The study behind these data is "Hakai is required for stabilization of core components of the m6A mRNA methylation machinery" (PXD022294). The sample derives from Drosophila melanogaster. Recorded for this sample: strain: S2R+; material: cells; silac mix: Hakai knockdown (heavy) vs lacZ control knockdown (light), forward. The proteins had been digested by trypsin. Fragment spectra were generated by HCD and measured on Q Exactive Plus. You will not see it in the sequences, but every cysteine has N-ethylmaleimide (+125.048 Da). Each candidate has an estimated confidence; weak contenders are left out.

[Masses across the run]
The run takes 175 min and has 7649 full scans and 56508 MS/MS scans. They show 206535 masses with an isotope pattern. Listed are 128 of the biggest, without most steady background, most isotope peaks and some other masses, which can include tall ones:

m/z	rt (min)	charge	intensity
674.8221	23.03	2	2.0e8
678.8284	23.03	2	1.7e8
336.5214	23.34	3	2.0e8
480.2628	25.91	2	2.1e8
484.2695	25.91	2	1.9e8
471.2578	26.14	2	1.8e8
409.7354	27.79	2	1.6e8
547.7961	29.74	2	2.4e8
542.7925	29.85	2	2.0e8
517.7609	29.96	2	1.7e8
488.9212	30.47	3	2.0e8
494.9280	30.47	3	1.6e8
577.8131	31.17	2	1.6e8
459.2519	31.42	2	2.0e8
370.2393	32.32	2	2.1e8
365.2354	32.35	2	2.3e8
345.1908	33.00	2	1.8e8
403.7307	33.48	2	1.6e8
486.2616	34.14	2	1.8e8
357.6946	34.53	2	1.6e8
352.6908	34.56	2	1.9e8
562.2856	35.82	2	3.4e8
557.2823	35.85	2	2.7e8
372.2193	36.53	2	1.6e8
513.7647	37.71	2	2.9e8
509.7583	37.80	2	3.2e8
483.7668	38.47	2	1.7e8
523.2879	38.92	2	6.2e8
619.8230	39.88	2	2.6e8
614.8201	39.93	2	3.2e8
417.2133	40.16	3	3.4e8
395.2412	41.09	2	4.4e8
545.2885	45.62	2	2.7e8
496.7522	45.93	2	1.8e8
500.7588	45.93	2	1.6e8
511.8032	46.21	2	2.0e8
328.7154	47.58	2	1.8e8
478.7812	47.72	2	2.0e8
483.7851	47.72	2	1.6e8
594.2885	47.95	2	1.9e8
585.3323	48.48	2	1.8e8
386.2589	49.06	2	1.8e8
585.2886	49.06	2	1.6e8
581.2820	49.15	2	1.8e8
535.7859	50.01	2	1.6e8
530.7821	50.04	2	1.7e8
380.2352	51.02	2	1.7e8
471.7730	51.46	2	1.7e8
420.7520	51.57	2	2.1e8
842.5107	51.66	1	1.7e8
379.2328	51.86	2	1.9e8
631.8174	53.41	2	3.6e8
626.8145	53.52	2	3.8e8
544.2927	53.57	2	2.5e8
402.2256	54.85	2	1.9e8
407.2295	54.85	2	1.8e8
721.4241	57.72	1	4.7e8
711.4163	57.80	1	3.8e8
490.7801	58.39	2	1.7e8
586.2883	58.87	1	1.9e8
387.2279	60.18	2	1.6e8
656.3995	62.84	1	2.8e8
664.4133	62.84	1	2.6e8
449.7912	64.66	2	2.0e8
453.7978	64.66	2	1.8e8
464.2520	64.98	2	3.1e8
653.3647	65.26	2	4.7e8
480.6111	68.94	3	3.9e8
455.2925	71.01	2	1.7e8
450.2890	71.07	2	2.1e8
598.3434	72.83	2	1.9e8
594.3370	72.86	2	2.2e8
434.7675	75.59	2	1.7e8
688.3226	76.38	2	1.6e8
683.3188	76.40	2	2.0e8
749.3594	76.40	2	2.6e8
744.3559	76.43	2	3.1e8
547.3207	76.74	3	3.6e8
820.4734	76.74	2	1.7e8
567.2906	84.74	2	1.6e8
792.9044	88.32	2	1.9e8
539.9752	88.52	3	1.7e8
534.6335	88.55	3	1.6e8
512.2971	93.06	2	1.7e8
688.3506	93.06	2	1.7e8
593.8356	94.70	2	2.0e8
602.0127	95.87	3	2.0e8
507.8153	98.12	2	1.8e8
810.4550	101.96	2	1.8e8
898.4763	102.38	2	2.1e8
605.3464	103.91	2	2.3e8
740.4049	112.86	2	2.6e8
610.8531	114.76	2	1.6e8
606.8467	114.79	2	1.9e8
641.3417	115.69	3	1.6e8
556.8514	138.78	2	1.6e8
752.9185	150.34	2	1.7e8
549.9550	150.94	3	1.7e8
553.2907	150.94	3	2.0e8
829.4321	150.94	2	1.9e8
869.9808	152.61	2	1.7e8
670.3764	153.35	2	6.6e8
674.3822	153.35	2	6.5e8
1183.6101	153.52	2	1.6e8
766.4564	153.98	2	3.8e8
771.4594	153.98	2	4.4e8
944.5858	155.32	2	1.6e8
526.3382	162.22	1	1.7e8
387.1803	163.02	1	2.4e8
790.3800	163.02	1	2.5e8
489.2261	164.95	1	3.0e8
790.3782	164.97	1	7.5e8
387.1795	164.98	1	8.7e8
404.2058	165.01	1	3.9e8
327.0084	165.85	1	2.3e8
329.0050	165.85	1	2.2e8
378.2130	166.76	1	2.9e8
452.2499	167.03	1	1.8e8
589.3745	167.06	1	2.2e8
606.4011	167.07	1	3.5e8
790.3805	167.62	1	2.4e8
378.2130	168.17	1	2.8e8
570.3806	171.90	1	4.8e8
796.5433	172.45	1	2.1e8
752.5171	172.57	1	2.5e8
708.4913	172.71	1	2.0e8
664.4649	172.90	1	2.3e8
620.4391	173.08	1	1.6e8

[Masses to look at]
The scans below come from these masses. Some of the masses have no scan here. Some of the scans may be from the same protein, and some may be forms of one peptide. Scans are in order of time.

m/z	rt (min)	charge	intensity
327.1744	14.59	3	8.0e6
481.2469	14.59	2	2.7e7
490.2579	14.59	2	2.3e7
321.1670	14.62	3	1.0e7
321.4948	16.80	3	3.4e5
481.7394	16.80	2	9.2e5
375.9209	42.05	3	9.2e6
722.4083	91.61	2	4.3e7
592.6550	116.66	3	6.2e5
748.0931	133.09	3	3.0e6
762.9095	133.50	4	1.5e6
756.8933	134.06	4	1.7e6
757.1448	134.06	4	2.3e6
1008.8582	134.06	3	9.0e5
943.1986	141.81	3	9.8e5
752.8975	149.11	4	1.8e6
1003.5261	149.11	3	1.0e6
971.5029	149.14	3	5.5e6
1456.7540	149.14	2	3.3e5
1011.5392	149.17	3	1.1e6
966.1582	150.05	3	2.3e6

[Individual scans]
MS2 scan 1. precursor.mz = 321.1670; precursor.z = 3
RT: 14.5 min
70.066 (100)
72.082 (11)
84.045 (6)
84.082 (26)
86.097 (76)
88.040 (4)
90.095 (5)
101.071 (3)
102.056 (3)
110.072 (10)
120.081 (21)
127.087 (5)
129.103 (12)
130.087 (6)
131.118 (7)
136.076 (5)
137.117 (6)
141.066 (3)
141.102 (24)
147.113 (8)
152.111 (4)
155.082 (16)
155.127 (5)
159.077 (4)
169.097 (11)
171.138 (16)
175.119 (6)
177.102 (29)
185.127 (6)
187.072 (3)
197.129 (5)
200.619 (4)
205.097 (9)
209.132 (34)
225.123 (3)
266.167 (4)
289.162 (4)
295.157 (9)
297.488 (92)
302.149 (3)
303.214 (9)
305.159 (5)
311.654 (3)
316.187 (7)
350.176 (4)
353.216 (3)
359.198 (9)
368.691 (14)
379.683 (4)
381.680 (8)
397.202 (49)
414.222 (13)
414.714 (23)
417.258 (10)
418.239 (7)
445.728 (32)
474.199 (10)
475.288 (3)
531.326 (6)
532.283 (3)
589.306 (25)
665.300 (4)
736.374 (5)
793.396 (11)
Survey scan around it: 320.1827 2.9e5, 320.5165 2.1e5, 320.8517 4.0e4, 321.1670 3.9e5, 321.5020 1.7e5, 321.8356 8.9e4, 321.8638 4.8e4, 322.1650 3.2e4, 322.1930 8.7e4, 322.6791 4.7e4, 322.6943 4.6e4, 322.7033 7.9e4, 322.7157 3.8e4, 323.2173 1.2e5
Peak labels:
- y1, 147.11
- y2, 303.21
- y2(2+), 152.11
- y3, 417.26
- y3(2+), 209.13
- y4, 532.28
- y5, 589.31
- y5(2+), 295.16
- y6, 736.37
- y6(2+), 368.69
- y7, 793.40
- y7(2+), 397.20
- y8(2+), 445.73
- y8(3+), 297.49
- b2, 169.10
- y1-H2O, 129.10
- y1-NH3, 130.09
- y3-NH3(2+), 200.62
- a2, 141.10
- internal PG-CO, 127.09
- internal PG, 155.08
- internal GF-CO, 177.10
- internal GF, 205.10
- internal PGF, 302.15
- internal PGFGD, 474.20
- immonium P, 70.07
- immonium K-NH3, 84.08
- immonium D, 88.04
- immonium F, 120.08
Call: APGFGDNRK (prob. 99%)
From: Heat shock protein 60A (Hsp60A, O02649) (or a close relative)

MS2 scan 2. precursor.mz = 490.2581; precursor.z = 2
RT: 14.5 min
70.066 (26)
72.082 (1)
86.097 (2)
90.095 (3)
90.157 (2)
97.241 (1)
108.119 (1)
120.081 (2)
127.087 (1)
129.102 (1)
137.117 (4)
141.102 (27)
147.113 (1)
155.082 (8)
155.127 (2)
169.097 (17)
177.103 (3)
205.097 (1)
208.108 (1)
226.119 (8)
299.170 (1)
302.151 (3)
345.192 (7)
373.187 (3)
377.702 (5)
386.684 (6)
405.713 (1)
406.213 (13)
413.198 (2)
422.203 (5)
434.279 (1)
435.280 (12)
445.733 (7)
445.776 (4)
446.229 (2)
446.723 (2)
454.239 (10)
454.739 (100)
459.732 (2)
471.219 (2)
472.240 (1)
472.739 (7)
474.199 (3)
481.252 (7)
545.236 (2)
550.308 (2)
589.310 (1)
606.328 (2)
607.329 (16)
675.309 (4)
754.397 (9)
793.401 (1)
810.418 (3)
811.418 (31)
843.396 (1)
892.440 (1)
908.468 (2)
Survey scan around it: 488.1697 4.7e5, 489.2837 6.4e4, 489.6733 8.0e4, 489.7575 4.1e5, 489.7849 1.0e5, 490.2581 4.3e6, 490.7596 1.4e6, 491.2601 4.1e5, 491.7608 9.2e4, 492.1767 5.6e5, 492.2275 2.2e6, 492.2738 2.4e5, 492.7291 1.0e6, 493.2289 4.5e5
Relative to scan 1, the neutral mass is about 18.02 Da heavier. The peaks in common include that scan's b2. Shifted by that mass, divided by the ion's charge: that scan's y3 to 435.28, y4 to 550.31, y5 to 607.33, y6 to 754.40, y6(2+) to 377.70.
Peak labels:
- y1, 155.13
- y3, 435.28
- y4, 550.31
- y5, 607.33
- y6, 754.40
- y6(2+), 377.70
- y7, 811.42
- y7(2+), 406.21
- y8, 908.47
- y8(2+), 454.74
- b2, 169.10
- b3, 226.12
- b4, 373.19
- b6, 545.24
- b8(2+), 413.20
- y1-H2O, 137.12
- y7-H2O, 793.40
- y8-H2O(2+), 445.73
- y8-NH3(2+), 446.23
- b3-H2O, 208.11
- a2, 141.10
- a4, 345.19
- precursor-H2O(2+), 481.25
- internal PG-CO, 127.09
- internal PG, 155.08
- internal GF-CO, 177.10
- internal GF, 205.10
- internal PGF, 302.15
- internal PGFGD, 474.20
- immonium P, 70.07
- immonium F, 120.08
Call: APGFGDNR(+10)K(+8) (prob. 99%)
From: Heat shock protein 60A (Hsp60A, O02649) (or a close relative)

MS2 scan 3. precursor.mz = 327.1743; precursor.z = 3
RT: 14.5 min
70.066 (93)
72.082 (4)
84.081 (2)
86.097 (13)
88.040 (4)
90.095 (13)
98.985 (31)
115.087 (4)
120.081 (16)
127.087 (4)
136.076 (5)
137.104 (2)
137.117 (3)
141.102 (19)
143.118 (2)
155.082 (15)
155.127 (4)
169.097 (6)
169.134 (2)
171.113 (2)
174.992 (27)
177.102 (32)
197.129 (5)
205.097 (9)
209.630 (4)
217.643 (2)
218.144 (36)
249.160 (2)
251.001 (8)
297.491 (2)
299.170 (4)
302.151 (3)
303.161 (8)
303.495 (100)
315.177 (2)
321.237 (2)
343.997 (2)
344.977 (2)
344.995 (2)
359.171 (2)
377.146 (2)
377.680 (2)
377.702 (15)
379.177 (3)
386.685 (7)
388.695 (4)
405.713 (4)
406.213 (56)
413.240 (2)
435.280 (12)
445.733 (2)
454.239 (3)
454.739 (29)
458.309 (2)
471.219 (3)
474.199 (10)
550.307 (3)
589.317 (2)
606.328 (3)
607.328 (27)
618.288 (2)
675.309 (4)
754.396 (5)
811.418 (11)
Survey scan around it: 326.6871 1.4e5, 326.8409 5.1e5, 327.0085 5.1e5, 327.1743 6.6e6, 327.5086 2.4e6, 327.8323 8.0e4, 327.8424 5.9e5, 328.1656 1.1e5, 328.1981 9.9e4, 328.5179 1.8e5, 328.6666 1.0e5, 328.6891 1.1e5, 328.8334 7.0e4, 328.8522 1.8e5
Same neutral mass as scan 2, in a different charge state and at about the same time. Shared peaks include scan 2's y3, y4, y5, y6, y6(2+), y7, y7(2+) and y8(2+).
Peak labels:
- y1, 155.13
- y2, 321.24
- y3, 435.28
- y3(2+), 218.14
- y4, 550.31
- y5, 607.33
- y6, 754.40
- y6(2+), 377.70
- y7, 811.42
- y7(2+), 406.21
- y8(2+), 454.74
- y8(3+), 303.50
- b2, 169.10
- y1-H2O, 137.12
- y3-NH3(2+), 209.63
- y5-H2O, 589.32
- y8-H2O(2+), 445.73
- a2, 141.10
- internal PG-CO, 127.09
- internal PG, 155.08
- internal GF-CO, 177.10
- internal GF, 205.10
- internal PGF, 302.15
- internal PGFG, 359.17
- internal GFGD, 377.15
- internal PGFGD, 474.20
- immonium P, 70.07
- immonium D, 88.04
- immonium F, 120.08
Call: APGFGDNR(+10)K(+8) (prob. 99%)
From: Heat shock protein 60A (Hsp60A, O02649) (or a close relative)

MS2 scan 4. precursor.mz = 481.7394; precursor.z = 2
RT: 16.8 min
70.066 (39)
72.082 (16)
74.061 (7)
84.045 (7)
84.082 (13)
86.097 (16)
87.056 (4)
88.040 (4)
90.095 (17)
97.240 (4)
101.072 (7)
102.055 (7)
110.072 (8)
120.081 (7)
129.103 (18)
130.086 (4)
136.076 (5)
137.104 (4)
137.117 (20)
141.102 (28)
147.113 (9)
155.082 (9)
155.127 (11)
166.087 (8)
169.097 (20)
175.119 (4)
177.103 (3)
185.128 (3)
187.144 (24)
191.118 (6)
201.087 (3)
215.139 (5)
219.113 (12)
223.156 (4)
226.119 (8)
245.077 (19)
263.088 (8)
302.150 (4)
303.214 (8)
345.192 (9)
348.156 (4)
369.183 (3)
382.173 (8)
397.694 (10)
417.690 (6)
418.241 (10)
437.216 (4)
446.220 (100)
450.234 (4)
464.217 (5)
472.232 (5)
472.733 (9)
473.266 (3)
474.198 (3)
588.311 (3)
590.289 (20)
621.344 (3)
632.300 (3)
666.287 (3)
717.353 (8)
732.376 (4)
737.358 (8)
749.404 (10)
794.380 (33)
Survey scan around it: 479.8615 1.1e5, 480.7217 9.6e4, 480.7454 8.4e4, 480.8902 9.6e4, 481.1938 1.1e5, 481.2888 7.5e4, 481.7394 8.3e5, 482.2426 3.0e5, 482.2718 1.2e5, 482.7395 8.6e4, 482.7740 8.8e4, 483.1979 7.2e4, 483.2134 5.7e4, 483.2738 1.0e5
Compared with scan 1, the neutral mass is about 0.99 Da heavier. The peaks in common include scan 1's b2, y1 and y2. Shifted by that mass, divided by the ion's charge: scan 1's y3 to 418.24, y5 to 590.29, y6 to 737.36, y6(2+) to 369.18, y7 to 794.38.
Peak labels:
- y1, 147.11
- y2, 303.21
- y3, 418.24
- y5, 590.29
- y6, 737.36
- y6(2+), 369.18
- y7, 794.38
- y7(2+), 397.69
- y8(2+), 446.22
- b2, 169.10
- b3, 226.12
- y1-H2O, 129.10
- y1-NH3, 130.09
- y8-H2O(2+), 437.22
- a2, 141.10
- precursor-H2O(2+), 472.73
- internal PG, 155.08
- internal PGF, 302.15
- internal PGFGD, 474.20
- immonium P, 70.07
- immonium K-NH3, 84.08
- immonium D, 88.04
- immonium F, 120.08
Call: APGFGDN(deam)RK (prob. 99%)
From: Heat shock protein 60A (Hsp60A, O02649) (or a close relative)

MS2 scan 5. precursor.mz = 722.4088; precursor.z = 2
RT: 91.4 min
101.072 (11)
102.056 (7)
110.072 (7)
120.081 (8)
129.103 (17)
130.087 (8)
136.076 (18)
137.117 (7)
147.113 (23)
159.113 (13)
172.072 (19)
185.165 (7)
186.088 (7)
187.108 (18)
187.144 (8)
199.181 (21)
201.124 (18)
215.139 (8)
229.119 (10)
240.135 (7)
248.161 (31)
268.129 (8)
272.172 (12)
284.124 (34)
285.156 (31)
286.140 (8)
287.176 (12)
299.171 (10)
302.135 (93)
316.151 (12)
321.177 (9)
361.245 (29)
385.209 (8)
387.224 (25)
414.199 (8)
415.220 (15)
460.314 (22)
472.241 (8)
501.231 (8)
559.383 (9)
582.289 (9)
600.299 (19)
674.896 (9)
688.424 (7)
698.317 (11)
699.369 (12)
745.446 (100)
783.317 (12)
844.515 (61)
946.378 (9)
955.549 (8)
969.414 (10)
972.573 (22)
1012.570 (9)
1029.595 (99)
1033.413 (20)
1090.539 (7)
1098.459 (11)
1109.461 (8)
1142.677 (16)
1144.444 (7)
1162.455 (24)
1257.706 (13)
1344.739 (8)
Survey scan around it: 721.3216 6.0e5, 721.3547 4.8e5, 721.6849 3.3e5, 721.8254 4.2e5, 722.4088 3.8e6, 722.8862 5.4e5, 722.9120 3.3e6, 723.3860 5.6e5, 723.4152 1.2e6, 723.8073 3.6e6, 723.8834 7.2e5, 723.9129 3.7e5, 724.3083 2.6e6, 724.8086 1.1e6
Peak labels:
- y1, 147.11
- y2, 248.16
- y3, 361.25
- y4, 460.31
- y5, 559.38
- y6, 688.42
- y7, 745.45
- y8, 844.52
- y9, 972.57
- y10, 1029.60
- y11, 1142.68
- y12, 1257.71
- y13, 1344.74
- b2, 187.11
- b3, 302.14
- b4, 415.22
- b5, 472.24
- b6, 600.30
- b7, 699.37
- y1-H2O, 129.10
- y1-NH3, 130.09
- y9-NH3, 955.55
- y10-NH3, 1012.57
- b3-H2O, 284.12
- b6-H2O, 582.29
- a2, 159.11
- a4, 387.22
- internal GQ, 186.09
- internal IT-CO, 187.14
- internal DL-CO, 201.12
- internal IT, 215.14
- internal DL, 229.12
- internal GQV, 285.16
- internal DLG, 286.14
- internal LGQ, 299.17
- internal SDL, 316.15
- internal VGEV, 385.21
- internal DLGQ, 414.20
- immonium Q, 101.07
- immonium E, 102.06
Call: VSDLGQVGEVVITK (prob. 99%)
From: Heat shock protein 60A (Hsp60A, O02649)

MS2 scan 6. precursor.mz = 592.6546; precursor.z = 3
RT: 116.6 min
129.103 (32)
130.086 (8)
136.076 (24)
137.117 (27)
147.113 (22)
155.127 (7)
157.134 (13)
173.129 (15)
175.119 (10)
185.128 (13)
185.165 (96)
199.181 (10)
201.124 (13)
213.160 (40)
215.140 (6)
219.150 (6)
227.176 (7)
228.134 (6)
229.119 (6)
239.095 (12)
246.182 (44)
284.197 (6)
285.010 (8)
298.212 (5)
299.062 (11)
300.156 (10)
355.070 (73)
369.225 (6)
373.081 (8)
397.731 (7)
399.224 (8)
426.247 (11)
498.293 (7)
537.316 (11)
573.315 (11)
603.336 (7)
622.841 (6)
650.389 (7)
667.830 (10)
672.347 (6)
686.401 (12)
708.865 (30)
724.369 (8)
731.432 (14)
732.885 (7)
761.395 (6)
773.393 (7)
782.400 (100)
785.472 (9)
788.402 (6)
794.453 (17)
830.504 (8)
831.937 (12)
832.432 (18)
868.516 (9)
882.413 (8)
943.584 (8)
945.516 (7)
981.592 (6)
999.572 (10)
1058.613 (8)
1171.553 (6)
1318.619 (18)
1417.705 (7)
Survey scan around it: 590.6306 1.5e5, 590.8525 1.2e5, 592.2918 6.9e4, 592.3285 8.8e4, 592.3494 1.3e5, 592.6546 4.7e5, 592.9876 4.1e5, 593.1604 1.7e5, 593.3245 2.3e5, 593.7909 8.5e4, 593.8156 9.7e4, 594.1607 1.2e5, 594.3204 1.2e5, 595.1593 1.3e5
Peak labels:
- y1, 147.11
- y2, 246.18
- y5, 603.34
- y6, 731.43
- y7, 830.50
- y8, 943.58
- y9, 1058.61
- y11(2+), 622.84
- y13(2+), 708.87
- y14(2+), 782.40
- y15(2+), 831.94
- b2, 213.16
- y1-H2O, 129.10
- y1-NH3, 130.09
- y14-H2O(2+), 773.39
- a2, 185.17
- internal DL-CO, 201.12
- internal DL, 229.12
- internal ADL, 300.16
- internal ADLV, 399.22
- y15(2+)+i, 832.43
Call: IVFGDDADLVKLEDVK (prob. 99%)
From: Heat shock protein 60A (Hsp60A, O02649)

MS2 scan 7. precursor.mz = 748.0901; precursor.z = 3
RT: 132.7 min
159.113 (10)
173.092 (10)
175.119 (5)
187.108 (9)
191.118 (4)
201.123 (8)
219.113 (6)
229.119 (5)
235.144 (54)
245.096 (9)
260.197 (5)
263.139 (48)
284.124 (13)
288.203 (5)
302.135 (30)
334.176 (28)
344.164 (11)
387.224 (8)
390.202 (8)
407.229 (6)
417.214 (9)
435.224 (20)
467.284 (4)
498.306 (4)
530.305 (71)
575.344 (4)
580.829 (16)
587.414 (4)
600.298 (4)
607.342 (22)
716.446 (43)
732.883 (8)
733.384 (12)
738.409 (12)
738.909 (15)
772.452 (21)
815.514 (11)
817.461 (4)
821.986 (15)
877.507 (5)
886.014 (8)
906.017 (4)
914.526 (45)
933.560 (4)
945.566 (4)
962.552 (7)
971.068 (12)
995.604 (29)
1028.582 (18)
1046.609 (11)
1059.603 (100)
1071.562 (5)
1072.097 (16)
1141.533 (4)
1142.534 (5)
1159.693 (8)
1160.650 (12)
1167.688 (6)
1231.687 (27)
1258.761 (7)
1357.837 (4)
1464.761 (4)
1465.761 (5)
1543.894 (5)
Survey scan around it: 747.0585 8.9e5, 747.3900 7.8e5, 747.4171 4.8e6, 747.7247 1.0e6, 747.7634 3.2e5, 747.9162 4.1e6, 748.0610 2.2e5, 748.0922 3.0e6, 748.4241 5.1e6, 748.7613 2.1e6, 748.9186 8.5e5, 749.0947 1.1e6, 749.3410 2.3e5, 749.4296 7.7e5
Compared with scan 5, this peptide measures about 798.45 Da heavier. Recurring here: scan 5's b2, b3 and b6. Shifted by that mass: scan 5's y1 to 945.57 (y8 here), y2 to 1046.61 (y9 here), y3 to 1159.69 (y10 here), y4 to 1258.76 (y11 here), y5 to 1357.84 (y12 here).
Peak labels:
- y2, 260.20
- y5, 587.41
- y7, 817.46
- y8, 945.57
- y9, 1046.61
- y10, 1159.69
- y11, 1258.76
- y12, 1357.84
- y14, 1543.89
- y14(2+), 772.45
- y15(2+), 821.99
- y16(2+), 886.01
- y17(2+), 914.53
- y18(2+), 971.07
- y19(2+), 1028.58
- y20(2+), 1072.10
- b2, 187.11
- b3, 302.14
- b6, 600.30
- y16-NH3(2+), 877.51
- y17-NH3(2+), 906.02
- y18-NH3(2+), 962.55
- b3-H2O, 284.12
- a2, 159.11
Call: VSDLGQVGEVVITKDDTLLLK (prob. 99%)
From: Heat shock protein 60A (Hsp60A, O02649)

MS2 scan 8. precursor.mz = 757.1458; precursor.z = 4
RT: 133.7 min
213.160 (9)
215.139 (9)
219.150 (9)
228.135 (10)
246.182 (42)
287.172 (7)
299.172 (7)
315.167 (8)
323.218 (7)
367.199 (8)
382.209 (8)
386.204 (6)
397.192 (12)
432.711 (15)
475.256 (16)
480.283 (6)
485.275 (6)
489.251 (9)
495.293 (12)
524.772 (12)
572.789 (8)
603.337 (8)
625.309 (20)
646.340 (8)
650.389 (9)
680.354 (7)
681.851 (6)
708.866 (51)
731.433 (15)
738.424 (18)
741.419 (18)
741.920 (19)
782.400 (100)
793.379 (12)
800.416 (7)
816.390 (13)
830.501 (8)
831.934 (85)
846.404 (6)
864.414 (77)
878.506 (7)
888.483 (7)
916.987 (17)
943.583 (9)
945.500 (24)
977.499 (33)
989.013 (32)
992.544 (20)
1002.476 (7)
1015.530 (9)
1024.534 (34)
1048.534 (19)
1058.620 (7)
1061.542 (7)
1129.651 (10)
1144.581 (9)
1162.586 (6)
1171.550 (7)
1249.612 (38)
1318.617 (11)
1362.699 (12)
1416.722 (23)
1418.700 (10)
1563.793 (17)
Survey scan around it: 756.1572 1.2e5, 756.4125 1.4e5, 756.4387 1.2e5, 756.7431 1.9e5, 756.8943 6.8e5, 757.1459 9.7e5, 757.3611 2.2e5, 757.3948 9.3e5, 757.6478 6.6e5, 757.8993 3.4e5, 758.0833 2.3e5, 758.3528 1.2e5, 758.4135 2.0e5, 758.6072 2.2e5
Peak labels:
- y2, 246.18
- y5, 603.34
- y6, 731.43
- y7, 830.50
- y8, 943.58
- y9, 1058.62
- y10, 1129.65
- y12(2+), 680.35
- y13, 1416.72
- y13(2+), 708.87
- y14, 1563.79
- y14(2+), 782.40
- y15(2+), 831.93
- y16(2+), 888.48
- y17(2+), 916.99
- y18(2+), 945.50
- y19(2+), 989.01
- y20(2+), 1024.53
- b6, 646.34
- b7, 793.38
- b7(2+), 397.19
- b8, 864.41
- b8(2+), 432.71
- b9, 977.50
- b9(2+), 489.25
- b10, 1048.53
- b10(2+), 524.77
- b13, 1249.61
- b13(2+), 625.31
- b14, 1362.70
- b14(2+), 681.85
- y20-H2O(2+), 1015.53
- b3-H2O, 299.17
- b8-CH4SO, 800.42
- b8-H2O, 846.40
- internal IV, 213.16
- internal TL, 215.14
- internal GGI, 228.14
- internal SGGI, 315.17
Call: KSTLTDM(ox)AIASGGIVFGDDADLVKLEDVK picked at isotope +1 (prob. 99%)
From: Heat shock protein 60A (Hsp60A, O02649)

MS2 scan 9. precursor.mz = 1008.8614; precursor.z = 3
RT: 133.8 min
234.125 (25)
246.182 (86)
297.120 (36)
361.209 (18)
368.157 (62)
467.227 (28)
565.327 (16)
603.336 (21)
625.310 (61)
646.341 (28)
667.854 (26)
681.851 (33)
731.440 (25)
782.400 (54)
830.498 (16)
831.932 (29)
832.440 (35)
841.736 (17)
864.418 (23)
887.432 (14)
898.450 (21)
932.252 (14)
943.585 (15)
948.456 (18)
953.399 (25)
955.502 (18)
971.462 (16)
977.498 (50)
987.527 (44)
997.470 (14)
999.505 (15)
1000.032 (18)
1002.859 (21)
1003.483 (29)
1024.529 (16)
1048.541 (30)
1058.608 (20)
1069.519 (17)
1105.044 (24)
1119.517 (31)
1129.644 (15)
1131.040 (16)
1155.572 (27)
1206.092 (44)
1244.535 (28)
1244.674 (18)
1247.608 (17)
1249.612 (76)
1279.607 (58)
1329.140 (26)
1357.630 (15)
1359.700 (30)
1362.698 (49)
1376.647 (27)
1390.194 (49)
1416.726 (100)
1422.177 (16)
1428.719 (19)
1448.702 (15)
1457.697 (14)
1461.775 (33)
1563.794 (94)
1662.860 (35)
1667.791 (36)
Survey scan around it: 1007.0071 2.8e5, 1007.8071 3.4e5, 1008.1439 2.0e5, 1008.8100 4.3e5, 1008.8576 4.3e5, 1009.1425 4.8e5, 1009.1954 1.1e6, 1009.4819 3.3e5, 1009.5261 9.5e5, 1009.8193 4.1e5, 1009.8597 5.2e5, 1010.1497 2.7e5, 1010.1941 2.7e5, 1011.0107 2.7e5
Compared with scan 6, this peptide measures about 1248.62 Da heavier. The peaks in common include scan 6's y2, y5, y7, y8, y9, y14(2+) and y15(2+). Moved by the same mass: scan 6's b2 to 1461.78 (b15 here).
Peak labels:
- y2, 246.18
- y3, 361.21
- y5, 603.34
- y7, 830.50
- y8, 943.59
- y9, 1058.61
- y10, 1129.64
- y10(2+), 565.33
- y11, 1244.67
- y12, 1359.70
- y13, 1416.73
- y14, 1563.79
- y14(2+), 782.40
- y15, 1662.86
- y15(2+), 831.93
- y20(2+), 1024.53
- b6, 646.34
- b8, 864.42
- b9, 977.50
- b10, 1048.54
- b13, 1249.61
- b13(2+), 625.31
- b14, 1362.70
- b14(2+), 681.85
- b15, 1461.78
- b19(2+), 948.46
- b27(2+), 1390.19
- precursor-CH4SO(3+), 987.53
- precursor-H2O(3+), 1002.86
- y15(2+)+i, 832.44
Call: KSTLTDM(ox)AIASGGIVFGDDADLVKLEDVK (prob. 90%)
From: Heat shock protein 60A (Hsp60A, O02649)

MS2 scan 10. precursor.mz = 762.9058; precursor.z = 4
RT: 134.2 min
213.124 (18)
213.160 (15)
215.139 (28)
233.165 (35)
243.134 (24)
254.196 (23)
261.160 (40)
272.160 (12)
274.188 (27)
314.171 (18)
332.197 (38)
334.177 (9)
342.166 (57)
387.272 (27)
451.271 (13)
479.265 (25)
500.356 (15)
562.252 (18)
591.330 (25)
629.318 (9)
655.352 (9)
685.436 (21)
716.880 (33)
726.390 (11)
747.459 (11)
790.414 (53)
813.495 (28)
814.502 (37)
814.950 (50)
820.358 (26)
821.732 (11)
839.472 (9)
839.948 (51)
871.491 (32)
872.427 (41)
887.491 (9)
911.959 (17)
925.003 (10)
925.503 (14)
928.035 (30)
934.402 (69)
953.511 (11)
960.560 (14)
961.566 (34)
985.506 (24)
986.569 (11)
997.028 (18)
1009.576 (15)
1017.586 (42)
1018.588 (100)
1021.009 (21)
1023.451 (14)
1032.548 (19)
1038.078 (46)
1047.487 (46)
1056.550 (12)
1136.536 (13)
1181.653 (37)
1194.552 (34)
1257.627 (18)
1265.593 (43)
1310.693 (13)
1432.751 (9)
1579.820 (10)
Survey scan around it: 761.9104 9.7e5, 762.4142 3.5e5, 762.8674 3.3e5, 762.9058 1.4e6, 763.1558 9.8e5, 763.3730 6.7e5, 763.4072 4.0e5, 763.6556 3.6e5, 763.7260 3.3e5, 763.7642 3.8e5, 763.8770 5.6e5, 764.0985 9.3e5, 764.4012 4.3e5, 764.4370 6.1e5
Peak labels:
- y2, 254.20
- y6, 747.46
- y13, 1432.75
- y13(2+), 716.88
- y14, 1579.82
- y14(2+), 790.41
- y15(2+), 839.95
- y17(2+), 925.00
- y18(2+), 953.51
- y19(2+), 997.03
- y20(2+), 1032.55
- y21(3+), 726.39
- b8, 872.43
- b9, 985.51
- b10, 1056.55
- b13, 1257.63
- b13(2+), 629.32
- y16-H2O(2+), 887.49
- b5-H2O(2+), 261.16
- internal IAS, 272.16
- y17(2+)+i, 925.50
Call: K(+8)STLTDM(ox)AIASGGIVFGDDADLVK(+8)LEDVK(+8) (prob. 90%)
From: Heat shock protein 60A (Hsp60A, O02649)

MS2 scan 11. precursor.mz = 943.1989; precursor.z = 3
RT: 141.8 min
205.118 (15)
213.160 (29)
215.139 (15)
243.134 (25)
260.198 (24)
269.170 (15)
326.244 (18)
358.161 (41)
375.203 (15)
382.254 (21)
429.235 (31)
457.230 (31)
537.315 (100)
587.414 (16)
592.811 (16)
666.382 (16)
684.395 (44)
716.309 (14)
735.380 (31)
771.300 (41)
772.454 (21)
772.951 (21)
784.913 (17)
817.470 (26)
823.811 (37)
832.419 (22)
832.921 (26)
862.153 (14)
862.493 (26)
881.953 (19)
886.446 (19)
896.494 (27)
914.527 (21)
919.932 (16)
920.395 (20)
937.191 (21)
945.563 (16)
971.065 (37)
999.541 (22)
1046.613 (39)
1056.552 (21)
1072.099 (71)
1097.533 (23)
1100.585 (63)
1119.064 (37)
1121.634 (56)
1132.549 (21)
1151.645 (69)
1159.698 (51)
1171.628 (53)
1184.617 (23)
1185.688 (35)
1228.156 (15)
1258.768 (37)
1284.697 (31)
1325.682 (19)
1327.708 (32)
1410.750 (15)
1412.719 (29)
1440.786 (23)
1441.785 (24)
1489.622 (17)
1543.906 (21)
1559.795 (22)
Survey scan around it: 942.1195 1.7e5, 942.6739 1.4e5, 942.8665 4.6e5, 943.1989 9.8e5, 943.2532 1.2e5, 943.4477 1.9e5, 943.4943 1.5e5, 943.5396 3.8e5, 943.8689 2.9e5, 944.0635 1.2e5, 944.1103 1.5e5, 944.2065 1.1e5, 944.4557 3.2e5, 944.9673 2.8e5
Peak labels:
- y2, 260.20
- y5, 587.41
- y7, 817.47
- y8, 945.56
- y9, 1046.61
- y10, 1159.70
- y11, 1258.77
- y14, 1543.91
- y14(2+), 772.45
- y17(2+), 914.53
- y18(2+), 971.07
- y20(2+), 1072.10
- y21(2+), 1121.63
- y22(2+), 1185.69
- y23(3+), 823.81
- y24(3+), 862.15
- b2, 243.13
- b3, 358.16
- b4, 457.23
- b6, 684.40
- b8, 886.45
- b9, 999.54
- b10, 1056.55
- b11, 1184.62
- b11(2+), 592.81
- b14(2+), 735.38
- b15(2+), 784.91
- b6-H2O, 666.38
- a2, 215.14
- a4, 429.24
- precursor-NH3(3+), 937.19
- internal VI, 213.16
- y14(2+)+i, 772.95
- y24(3+)+i, 862.49
Call: LEDVKVSDLGQVGEVVITKDDTLLLK picked at isotope +1 (prob. 99%)
From: Heat shock protein 60A (Hsp60A, O02649)

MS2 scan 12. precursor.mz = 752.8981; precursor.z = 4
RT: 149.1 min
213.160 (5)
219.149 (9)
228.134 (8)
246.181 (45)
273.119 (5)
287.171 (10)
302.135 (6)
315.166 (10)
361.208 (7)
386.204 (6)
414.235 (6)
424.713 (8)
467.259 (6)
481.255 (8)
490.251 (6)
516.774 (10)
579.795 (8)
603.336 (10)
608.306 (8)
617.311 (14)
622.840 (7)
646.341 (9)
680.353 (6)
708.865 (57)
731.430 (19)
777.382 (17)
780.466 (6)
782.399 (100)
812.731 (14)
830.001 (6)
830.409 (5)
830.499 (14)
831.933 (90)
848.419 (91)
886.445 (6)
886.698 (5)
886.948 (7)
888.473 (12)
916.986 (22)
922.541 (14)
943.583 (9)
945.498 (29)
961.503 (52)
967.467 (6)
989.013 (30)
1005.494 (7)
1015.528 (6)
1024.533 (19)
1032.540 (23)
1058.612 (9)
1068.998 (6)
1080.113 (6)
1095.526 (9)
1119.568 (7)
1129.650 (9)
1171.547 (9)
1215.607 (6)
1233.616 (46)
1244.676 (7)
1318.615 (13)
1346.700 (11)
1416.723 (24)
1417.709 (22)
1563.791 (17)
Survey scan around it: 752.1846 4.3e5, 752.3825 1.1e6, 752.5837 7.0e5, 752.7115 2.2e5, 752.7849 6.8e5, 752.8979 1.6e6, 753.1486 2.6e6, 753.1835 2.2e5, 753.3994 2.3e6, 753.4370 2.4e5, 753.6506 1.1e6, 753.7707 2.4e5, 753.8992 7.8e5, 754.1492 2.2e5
Against scan 9, this peptide measures about 16.00 Da lighter. Shared peaks include scan 9's y9, y10, y11, y13, y14, y14(2+), y15(2+) and y20(2+). Shifted by that mass, divided by the ion's charge: scan 9's b8 to 848.42, b9 to 961.50, b10 to 1032.54, b13 to 1233.62, b13(2+) to 617.31.
Peak labels:
- y2, 246.18
- y3, 361.21
- y4, 490.25
- y5, 603.34
- y6, 731.43
- y7, 830.50
- y8, 943.58
- y9, 1058.61
- y10, 1129.65
- y11, 1244.68
- y11(2+), 622.84
- y12(2+), 680.35
- y13, 1416.72
- y13(2+), 708.87
- y14, 1563.79
- y14(2+), 782.40
- y15(2+), 831.93
- y16(2+), 888.47
- y17(2+), 916.99
- y18(2+), 945.50
- y19(2+), 989.01
- y20(2+), 1024.53
- b6, 646.34
- b7, 777.38
- b8, 848.42
- b8(2+), 424.71
- b9, 961.50
- b9(2+), 481.26
- b10, 1032.54
- b10(2+), 516.77
- b11, 1119.57
- b13, 1233.62
- b13(2+), 617.31
- b14, 1346.70
- b8-H2O, 830.41
- b12-H2O(2+), 579.80
- b13-H2O, 1215.61
- b13-H2O(2+), 608.31
- b20-NH3(2+), 967.47
- internal IV, 213.16
- internal GGI, 228.13
- internal ASGG, 273.12
- internal SGGI, 315.17
Call: KSTLTDMAIASGGIVFGDDADLVKLEDVK (prob. 99%)
From: Heat shock protein 60A (Hsp60A, O02649)

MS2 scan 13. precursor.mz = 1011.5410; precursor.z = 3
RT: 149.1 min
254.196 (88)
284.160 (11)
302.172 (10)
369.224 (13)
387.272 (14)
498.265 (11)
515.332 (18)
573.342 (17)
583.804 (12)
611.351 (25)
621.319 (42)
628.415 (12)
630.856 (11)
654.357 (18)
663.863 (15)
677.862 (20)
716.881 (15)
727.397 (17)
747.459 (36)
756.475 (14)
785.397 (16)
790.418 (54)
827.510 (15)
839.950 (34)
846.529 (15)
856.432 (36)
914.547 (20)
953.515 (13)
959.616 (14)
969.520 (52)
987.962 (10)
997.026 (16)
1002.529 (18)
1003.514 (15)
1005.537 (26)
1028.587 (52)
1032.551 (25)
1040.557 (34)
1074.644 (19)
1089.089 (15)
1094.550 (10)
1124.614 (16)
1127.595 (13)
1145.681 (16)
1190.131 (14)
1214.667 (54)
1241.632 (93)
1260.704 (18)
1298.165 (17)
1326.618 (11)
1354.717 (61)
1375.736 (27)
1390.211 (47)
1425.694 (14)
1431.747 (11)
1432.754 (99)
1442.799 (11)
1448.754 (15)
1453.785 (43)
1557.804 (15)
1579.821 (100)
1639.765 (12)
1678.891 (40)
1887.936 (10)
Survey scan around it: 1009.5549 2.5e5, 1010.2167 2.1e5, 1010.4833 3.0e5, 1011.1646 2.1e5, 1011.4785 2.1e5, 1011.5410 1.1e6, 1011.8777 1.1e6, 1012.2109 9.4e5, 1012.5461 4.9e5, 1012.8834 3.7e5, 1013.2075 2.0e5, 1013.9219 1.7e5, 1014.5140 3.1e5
Against scan 10, the neutral mass is about 15.99 Da lighter. Recurring here: that scan's y13, y13(2+), y14, y14(2+), y15(2+), y18(2+), y19(2+) and y20(2+). Shifted by that mass, divided by the ion's charge: that scan's b8 to 856.43, b9 to 969.52, b10 to 1040.56, b13 to 1241.63, b13(2+) to 621.32.
Peak labels:
- y2, 254.20
- y3, 369.22
- y4, 498.27
- y5, 611.35
- y6, 747.46
- y7, 846.53
- y8, 959.62
- y9, 1074.64
- y10, 1145.68
- y10(2+), 573.34
- y11, 1260.70
- y11(2+), 630.86
- y12, 1375.74
- y13, 1432.75
- y13(2+), 716.88
- y14, 1579.82
- y14(2+), 790.42
- y15, 1678.89
- y15(2+), 839.95
- y18(2+), 953.52
- y19(2+), 997.03
- y20(2+), 1032.55
- y21(2+), 1089.09
- y22(2+), 1124.61
- y23(2+), 1190.13
- y25(2+), 1298.17
- y28(2+), 1448.75
- b6, 654.36
- b7, 785.40
- b8, 856.43
- b9, 969.52
- b10, 1040.56
- b11, 1127.60
- b13, 1241.63
- b13(2+), 621.32
- b14, 1354.72
- b14(2+), 677.86
- b15, 1453.79
- b15(2+), 727.40
- b19, 1887.94
- b27(2+), 1390.21
- b12-H2O(2+), 583.80
- precursor-H2O(3+), 1005.54
- internal STL-H2O, 284.16
- internal STL, 302.17
Call: K(+8)STLTDMAIASGGIVFGDDADLVK(+8)LEDVK(+8) (prob. 99%)
From: Heat shock protein 60A (Hsp60A, O02649)

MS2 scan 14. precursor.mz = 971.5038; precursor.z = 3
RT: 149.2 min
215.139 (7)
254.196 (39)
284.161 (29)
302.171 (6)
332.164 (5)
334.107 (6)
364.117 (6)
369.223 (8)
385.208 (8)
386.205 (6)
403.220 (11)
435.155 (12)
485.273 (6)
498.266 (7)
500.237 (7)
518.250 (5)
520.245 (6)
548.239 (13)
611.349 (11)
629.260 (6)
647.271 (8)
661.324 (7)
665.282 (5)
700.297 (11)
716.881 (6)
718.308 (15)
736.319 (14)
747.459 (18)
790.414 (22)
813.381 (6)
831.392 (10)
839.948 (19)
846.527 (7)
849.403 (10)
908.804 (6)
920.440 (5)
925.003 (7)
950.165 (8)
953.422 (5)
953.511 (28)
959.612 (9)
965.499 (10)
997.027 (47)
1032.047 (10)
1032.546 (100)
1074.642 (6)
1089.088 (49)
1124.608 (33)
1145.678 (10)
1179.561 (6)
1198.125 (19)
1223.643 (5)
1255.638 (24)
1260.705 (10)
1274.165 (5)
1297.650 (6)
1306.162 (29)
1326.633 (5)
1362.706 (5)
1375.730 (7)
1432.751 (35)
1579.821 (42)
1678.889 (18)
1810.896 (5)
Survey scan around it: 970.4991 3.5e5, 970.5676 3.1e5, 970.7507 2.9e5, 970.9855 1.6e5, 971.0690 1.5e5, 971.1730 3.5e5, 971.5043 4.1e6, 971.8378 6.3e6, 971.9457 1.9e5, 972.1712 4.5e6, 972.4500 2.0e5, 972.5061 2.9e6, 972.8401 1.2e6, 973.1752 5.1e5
Against scan 10, the neutral mass is about 136.10 Da lighter. The peaks in common include scan 10's y13(2+), y14, y14(2+), y15(2+), y17(2+), y18(2+), y19(2+) and y20(2+). Shifted by that mass: that scan's b8 to 736.32 (b7 here), b9 to 849.40 (b8 here), b10 to 920.44 (b9 here).
Peak labels:
- y2, 254.20
- y3, 369.22
- y4, 498.27
- y5, 611.35
- y6, 747.46
- y7, 846.53
- y8, 959.61
- y9, 1074.64
- y10, 1145.68
- y11, 1260.71
- y12, 1375.73
- y13, 1432.75
- y13(2+), 716.88
- y14, 1579.82
- y14(2+), 790.41
- y15, 1678.89
- y15(2+), 839.95
- y17(2+), 925.00
- y18(2+), 953.51
- y19(2+), 997.03
- y20(2+), 1032.55
- y21(2+), 1089.09
- y22(2+), 1124.61
- y23(2+), 1198.13
- y24(2+), 1255.64
- y25(2+), 1306.16
- y26(2+), 1362.71
- y26(3+), 908.80
- b3, 302.17
- b4, 403.22
- b5, 518.25
- b6, 665.28
- b7, 736.32
- b8, 849.40
- b9, 920.44
- y24-CH4SO(2+), 1223.64
- y25-CH4SO(2+), 1274.17
- y25-NH3(2+), 1297.65
- b3-H2O, 284.16
- b4-H2O, 385.21
- b5-H2O, 500.24
- b6-H2O, 647.27
- b7-H2O, 718.31
- b8-H2O, 831.39
- precursor-CH4SO(3+), 950.17
- precursor-H2O(3+), 965.50
- internal TL, 215.14
- internal M(ox)AI, 332.16
- internal DM(ox)A, 334.11
- internal TDM(ox), 364.12
- internal TDM(ox)A, 435.16
Call: STLTDM(ox)AIASGGIVFGDDADLVK(+8)LEDVK(+8) (prob. 99%)
From: Heat shock protein 60A (Hsp60A, O02649)

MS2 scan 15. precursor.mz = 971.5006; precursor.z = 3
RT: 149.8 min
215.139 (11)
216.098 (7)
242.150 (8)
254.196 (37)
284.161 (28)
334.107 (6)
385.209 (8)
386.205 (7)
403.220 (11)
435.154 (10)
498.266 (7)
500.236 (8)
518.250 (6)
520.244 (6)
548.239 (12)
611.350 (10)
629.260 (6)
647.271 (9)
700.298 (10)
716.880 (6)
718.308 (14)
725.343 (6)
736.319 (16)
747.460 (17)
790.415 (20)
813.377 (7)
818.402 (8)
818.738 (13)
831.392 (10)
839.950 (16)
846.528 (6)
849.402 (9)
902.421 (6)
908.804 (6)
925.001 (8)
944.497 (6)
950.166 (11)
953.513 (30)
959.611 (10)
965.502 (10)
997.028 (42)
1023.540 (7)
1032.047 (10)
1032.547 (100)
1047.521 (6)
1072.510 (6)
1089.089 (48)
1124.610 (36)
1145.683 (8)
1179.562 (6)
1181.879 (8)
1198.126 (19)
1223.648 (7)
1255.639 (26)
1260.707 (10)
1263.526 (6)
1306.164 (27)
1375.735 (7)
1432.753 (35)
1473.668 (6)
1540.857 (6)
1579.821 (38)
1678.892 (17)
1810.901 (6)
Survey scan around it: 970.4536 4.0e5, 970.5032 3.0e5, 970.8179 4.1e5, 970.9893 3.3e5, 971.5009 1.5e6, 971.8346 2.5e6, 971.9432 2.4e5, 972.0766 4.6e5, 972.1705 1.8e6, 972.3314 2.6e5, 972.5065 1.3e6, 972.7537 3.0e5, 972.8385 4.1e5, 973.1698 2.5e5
The same precursor as scan 14. The peaks in common include scan 14's y19(2+), y20(2+), y21(2+), y22(2+), y23(2+), y24(2+), y25(2+) and y26(3+).
Peak labels:
- y2, 254.20
- y4, 498.27
- y5, 611.35
- y6, 747.46
- y7, 846.53
- y8, 959.61
- y10, 1145.68
- y11, 1260.71
- y12, 1375.74
- y13, 1432.75
- y13(2+), 716.88
- y14, 1579.82
- y14(2+), 790.42
- y15, 1678.89
- y15(2+), 839.95
- y17(2+), 925.00
- y18(2+), 953.51
- y19(2+), 997.03
- y20(2+), 1032.55
- y21(2+), 1089.09
- y22(2+), 1124.61
- y23(2+), 1198.13
- y24(2+), 1255.64
- y25(2+), 1306.16
- y26(3+), 908.80
- b4, 403.22
- b5, 518.25
- b7, 736.32
- b8, 849.40
- y20-H2O(2+), 1023.54
- y24-CH4SO(2+), 1223.65
- b3-H2O, 284.16
- b4-H2O, 385.21
- b5-H2O, 500.24
- b6-H2O, 647.27
- b7-H2O, 718.31
- b8-H2O, 831.39
- precursor-CH4SO(3+), 950.17
- precursor-H2O(3+), 965.50
- internal TL, 215.14
- internal ASG, 216.10
- internal DM(ox)A, 334.11
- internal TDM(ox)A, 435.15
Call: STLTDM(ox)AIASGGIVFGDDADLVK(+8)LEDVK(+8) (prob. 99%)
From: Heat shock protein 60A (Hsp60A, O02649)

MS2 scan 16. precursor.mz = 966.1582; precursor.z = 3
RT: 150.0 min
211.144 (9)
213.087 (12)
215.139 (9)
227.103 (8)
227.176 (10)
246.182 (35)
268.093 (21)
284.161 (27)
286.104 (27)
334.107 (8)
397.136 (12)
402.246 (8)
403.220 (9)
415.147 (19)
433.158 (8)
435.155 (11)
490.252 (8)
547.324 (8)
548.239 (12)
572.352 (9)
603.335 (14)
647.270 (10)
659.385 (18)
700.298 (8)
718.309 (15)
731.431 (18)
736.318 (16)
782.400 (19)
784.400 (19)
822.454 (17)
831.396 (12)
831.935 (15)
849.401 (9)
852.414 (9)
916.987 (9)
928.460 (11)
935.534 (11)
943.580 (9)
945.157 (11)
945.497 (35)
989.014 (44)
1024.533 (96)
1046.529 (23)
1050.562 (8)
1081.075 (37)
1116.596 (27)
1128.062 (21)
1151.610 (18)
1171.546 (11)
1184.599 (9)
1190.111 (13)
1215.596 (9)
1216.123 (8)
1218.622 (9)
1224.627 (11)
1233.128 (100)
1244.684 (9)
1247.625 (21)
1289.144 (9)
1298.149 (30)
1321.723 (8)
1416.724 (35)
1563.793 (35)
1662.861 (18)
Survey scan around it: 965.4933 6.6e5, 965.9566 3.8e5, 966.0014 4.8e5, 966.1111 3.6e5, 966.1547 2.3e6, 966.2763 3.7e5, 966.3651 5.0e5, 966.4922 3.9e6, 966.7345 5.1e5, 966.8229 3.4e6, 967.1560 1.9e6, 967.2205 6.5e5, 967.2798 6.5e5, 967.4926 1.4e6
Relative to scan 15, the neutral mass is about 16.03 Da lighter. Shared peaks include that scan's b4, b7 and b8. Shifted by that mass: scan 15's y6 to 731.43, y8 to 943.58, y11 to 1244.68, y13 to 1416.72, y14 to 1563.79.
Peak labels:
- y2, 246.18
- y4, 490.25
- y5, 603.34
- y6, 731.43
- y8, 943.58
- y11, 1244.68
- y13, 1416.72
- y14, 1563.79
- y14(2+), 782.40
- y15, 1662.86
- y15(2+), 831.94
- y17(2+), 916.99
- y18(2+), 945.50
- y19(2+), 989.01
- y20(2+), 1024.53
- y21(2+), 1081.08
- y22(2+), 1116.60
- y23(2+), 1190.11
- y24(2+), 1247.63
- y25(2+), 1298.15
- b4, 403.22
- b7, 736.32
- b8, 849.40
- y25-H2O(2+), 1289.14
- b3-H2O, 284.16
- b6-H2O, 647.27
- b7-H2O, 718.31
- b8-H2O, 831.40
- internal TL, 215.14
- internal DM(ox)A, 334.11
- internal TDM(ox)A, 435.16
Call: STLTDM(ox)AIASGGIVFGDDADLVKLEDVK (prob. 99%)
From: Heat shock protein 60A (Hsp60A, O02649)

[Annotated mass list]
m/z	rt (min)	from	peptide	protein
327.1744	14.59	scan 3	APGFGDNR(+10)K(+8)	Hsp60A (or a close relative)
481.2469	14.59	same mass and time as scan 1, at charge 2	APGFGDNRK	Hsp60A (or a close relative)
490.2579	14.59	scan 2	APGFGDNR(+10)K(+8)	Hsp60A (or a close relative)
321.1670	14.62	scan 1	APGFGDNRK	Hsp60A (or a close relative)
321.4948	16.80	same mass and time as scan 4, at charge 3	APGFGDN(deam)RK	Hsp60A (or a close relative)
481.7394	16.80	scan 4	APGFGDN(deam)RK	Hsp60A (or a close relative)
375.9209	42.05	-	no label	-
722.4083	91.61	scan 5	VSDLGQVGEVVITK	Hsp60A
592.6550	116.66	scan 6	IVFGDDADLVKLEDVK	Hsp60A
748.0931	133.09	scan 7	VSDLGQVGEVVITKDDTLLLK	Hsp60A
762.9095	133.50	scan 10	K(+8)STLTDM(ox)AIASGGIVFGDDADLVK(+8)LEDVK(+8)	Hsp60A
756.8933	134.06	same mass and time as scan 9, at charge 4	KSTLTDM(ox)AIASGGIVFGDDADLVKLEDVK	Hsp60A
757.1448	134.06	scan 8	KSTLTDM(ox)AIASGGIVFGDDADLVKLEDVK picked at isotope +1	Hsp60A
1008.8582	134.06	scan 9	KSTLTDM(ox)AIASGGIVFGDDADLVKLEDVK	Hsp60A
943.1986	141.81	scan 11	LEDVKVSDLGQVGEVVITKDDTLLLK picked at isotope +1	Hsp60A
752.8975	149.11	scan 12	KSTLTDMAIASGGIVFGDDADLVKLEDVK	Hsp60A
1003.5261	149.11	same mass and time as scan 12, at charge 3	KSTLTDMAIASGGIVFGDDADLVKLEDVK	Hsp60A
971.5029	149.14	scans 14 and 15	STLTDM(ox)AIASGGIVFGDDADLVK(+8)LEDVK(+8)	Hsp60A
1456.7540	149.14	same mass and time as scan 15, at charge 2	STLTDM(ox)AIASGGIVFGDDADLVK(+8)LEDVK(+8)	Hsp60A
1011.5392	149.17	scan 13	K(+8)STLTDMAIASGGIVFGDDADLVK(+8)LEDVK(+8)	Hsp60A
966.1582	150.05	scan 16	STLTDM(ox)AIASGGIVFGDDADLVKLEDVK	Hsp60A

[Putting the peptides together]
- Scans 1, 2, 3, 4, 5, 6, 7, 8, 9, 10, 11, 12, 13, 14, 15 and 16: 7 peptides of Heat shock protein 60A (Hsp60A, O02649). These scans cover residues 298-355 of its 573 residues. 1 of the peptides could also come from a close relative.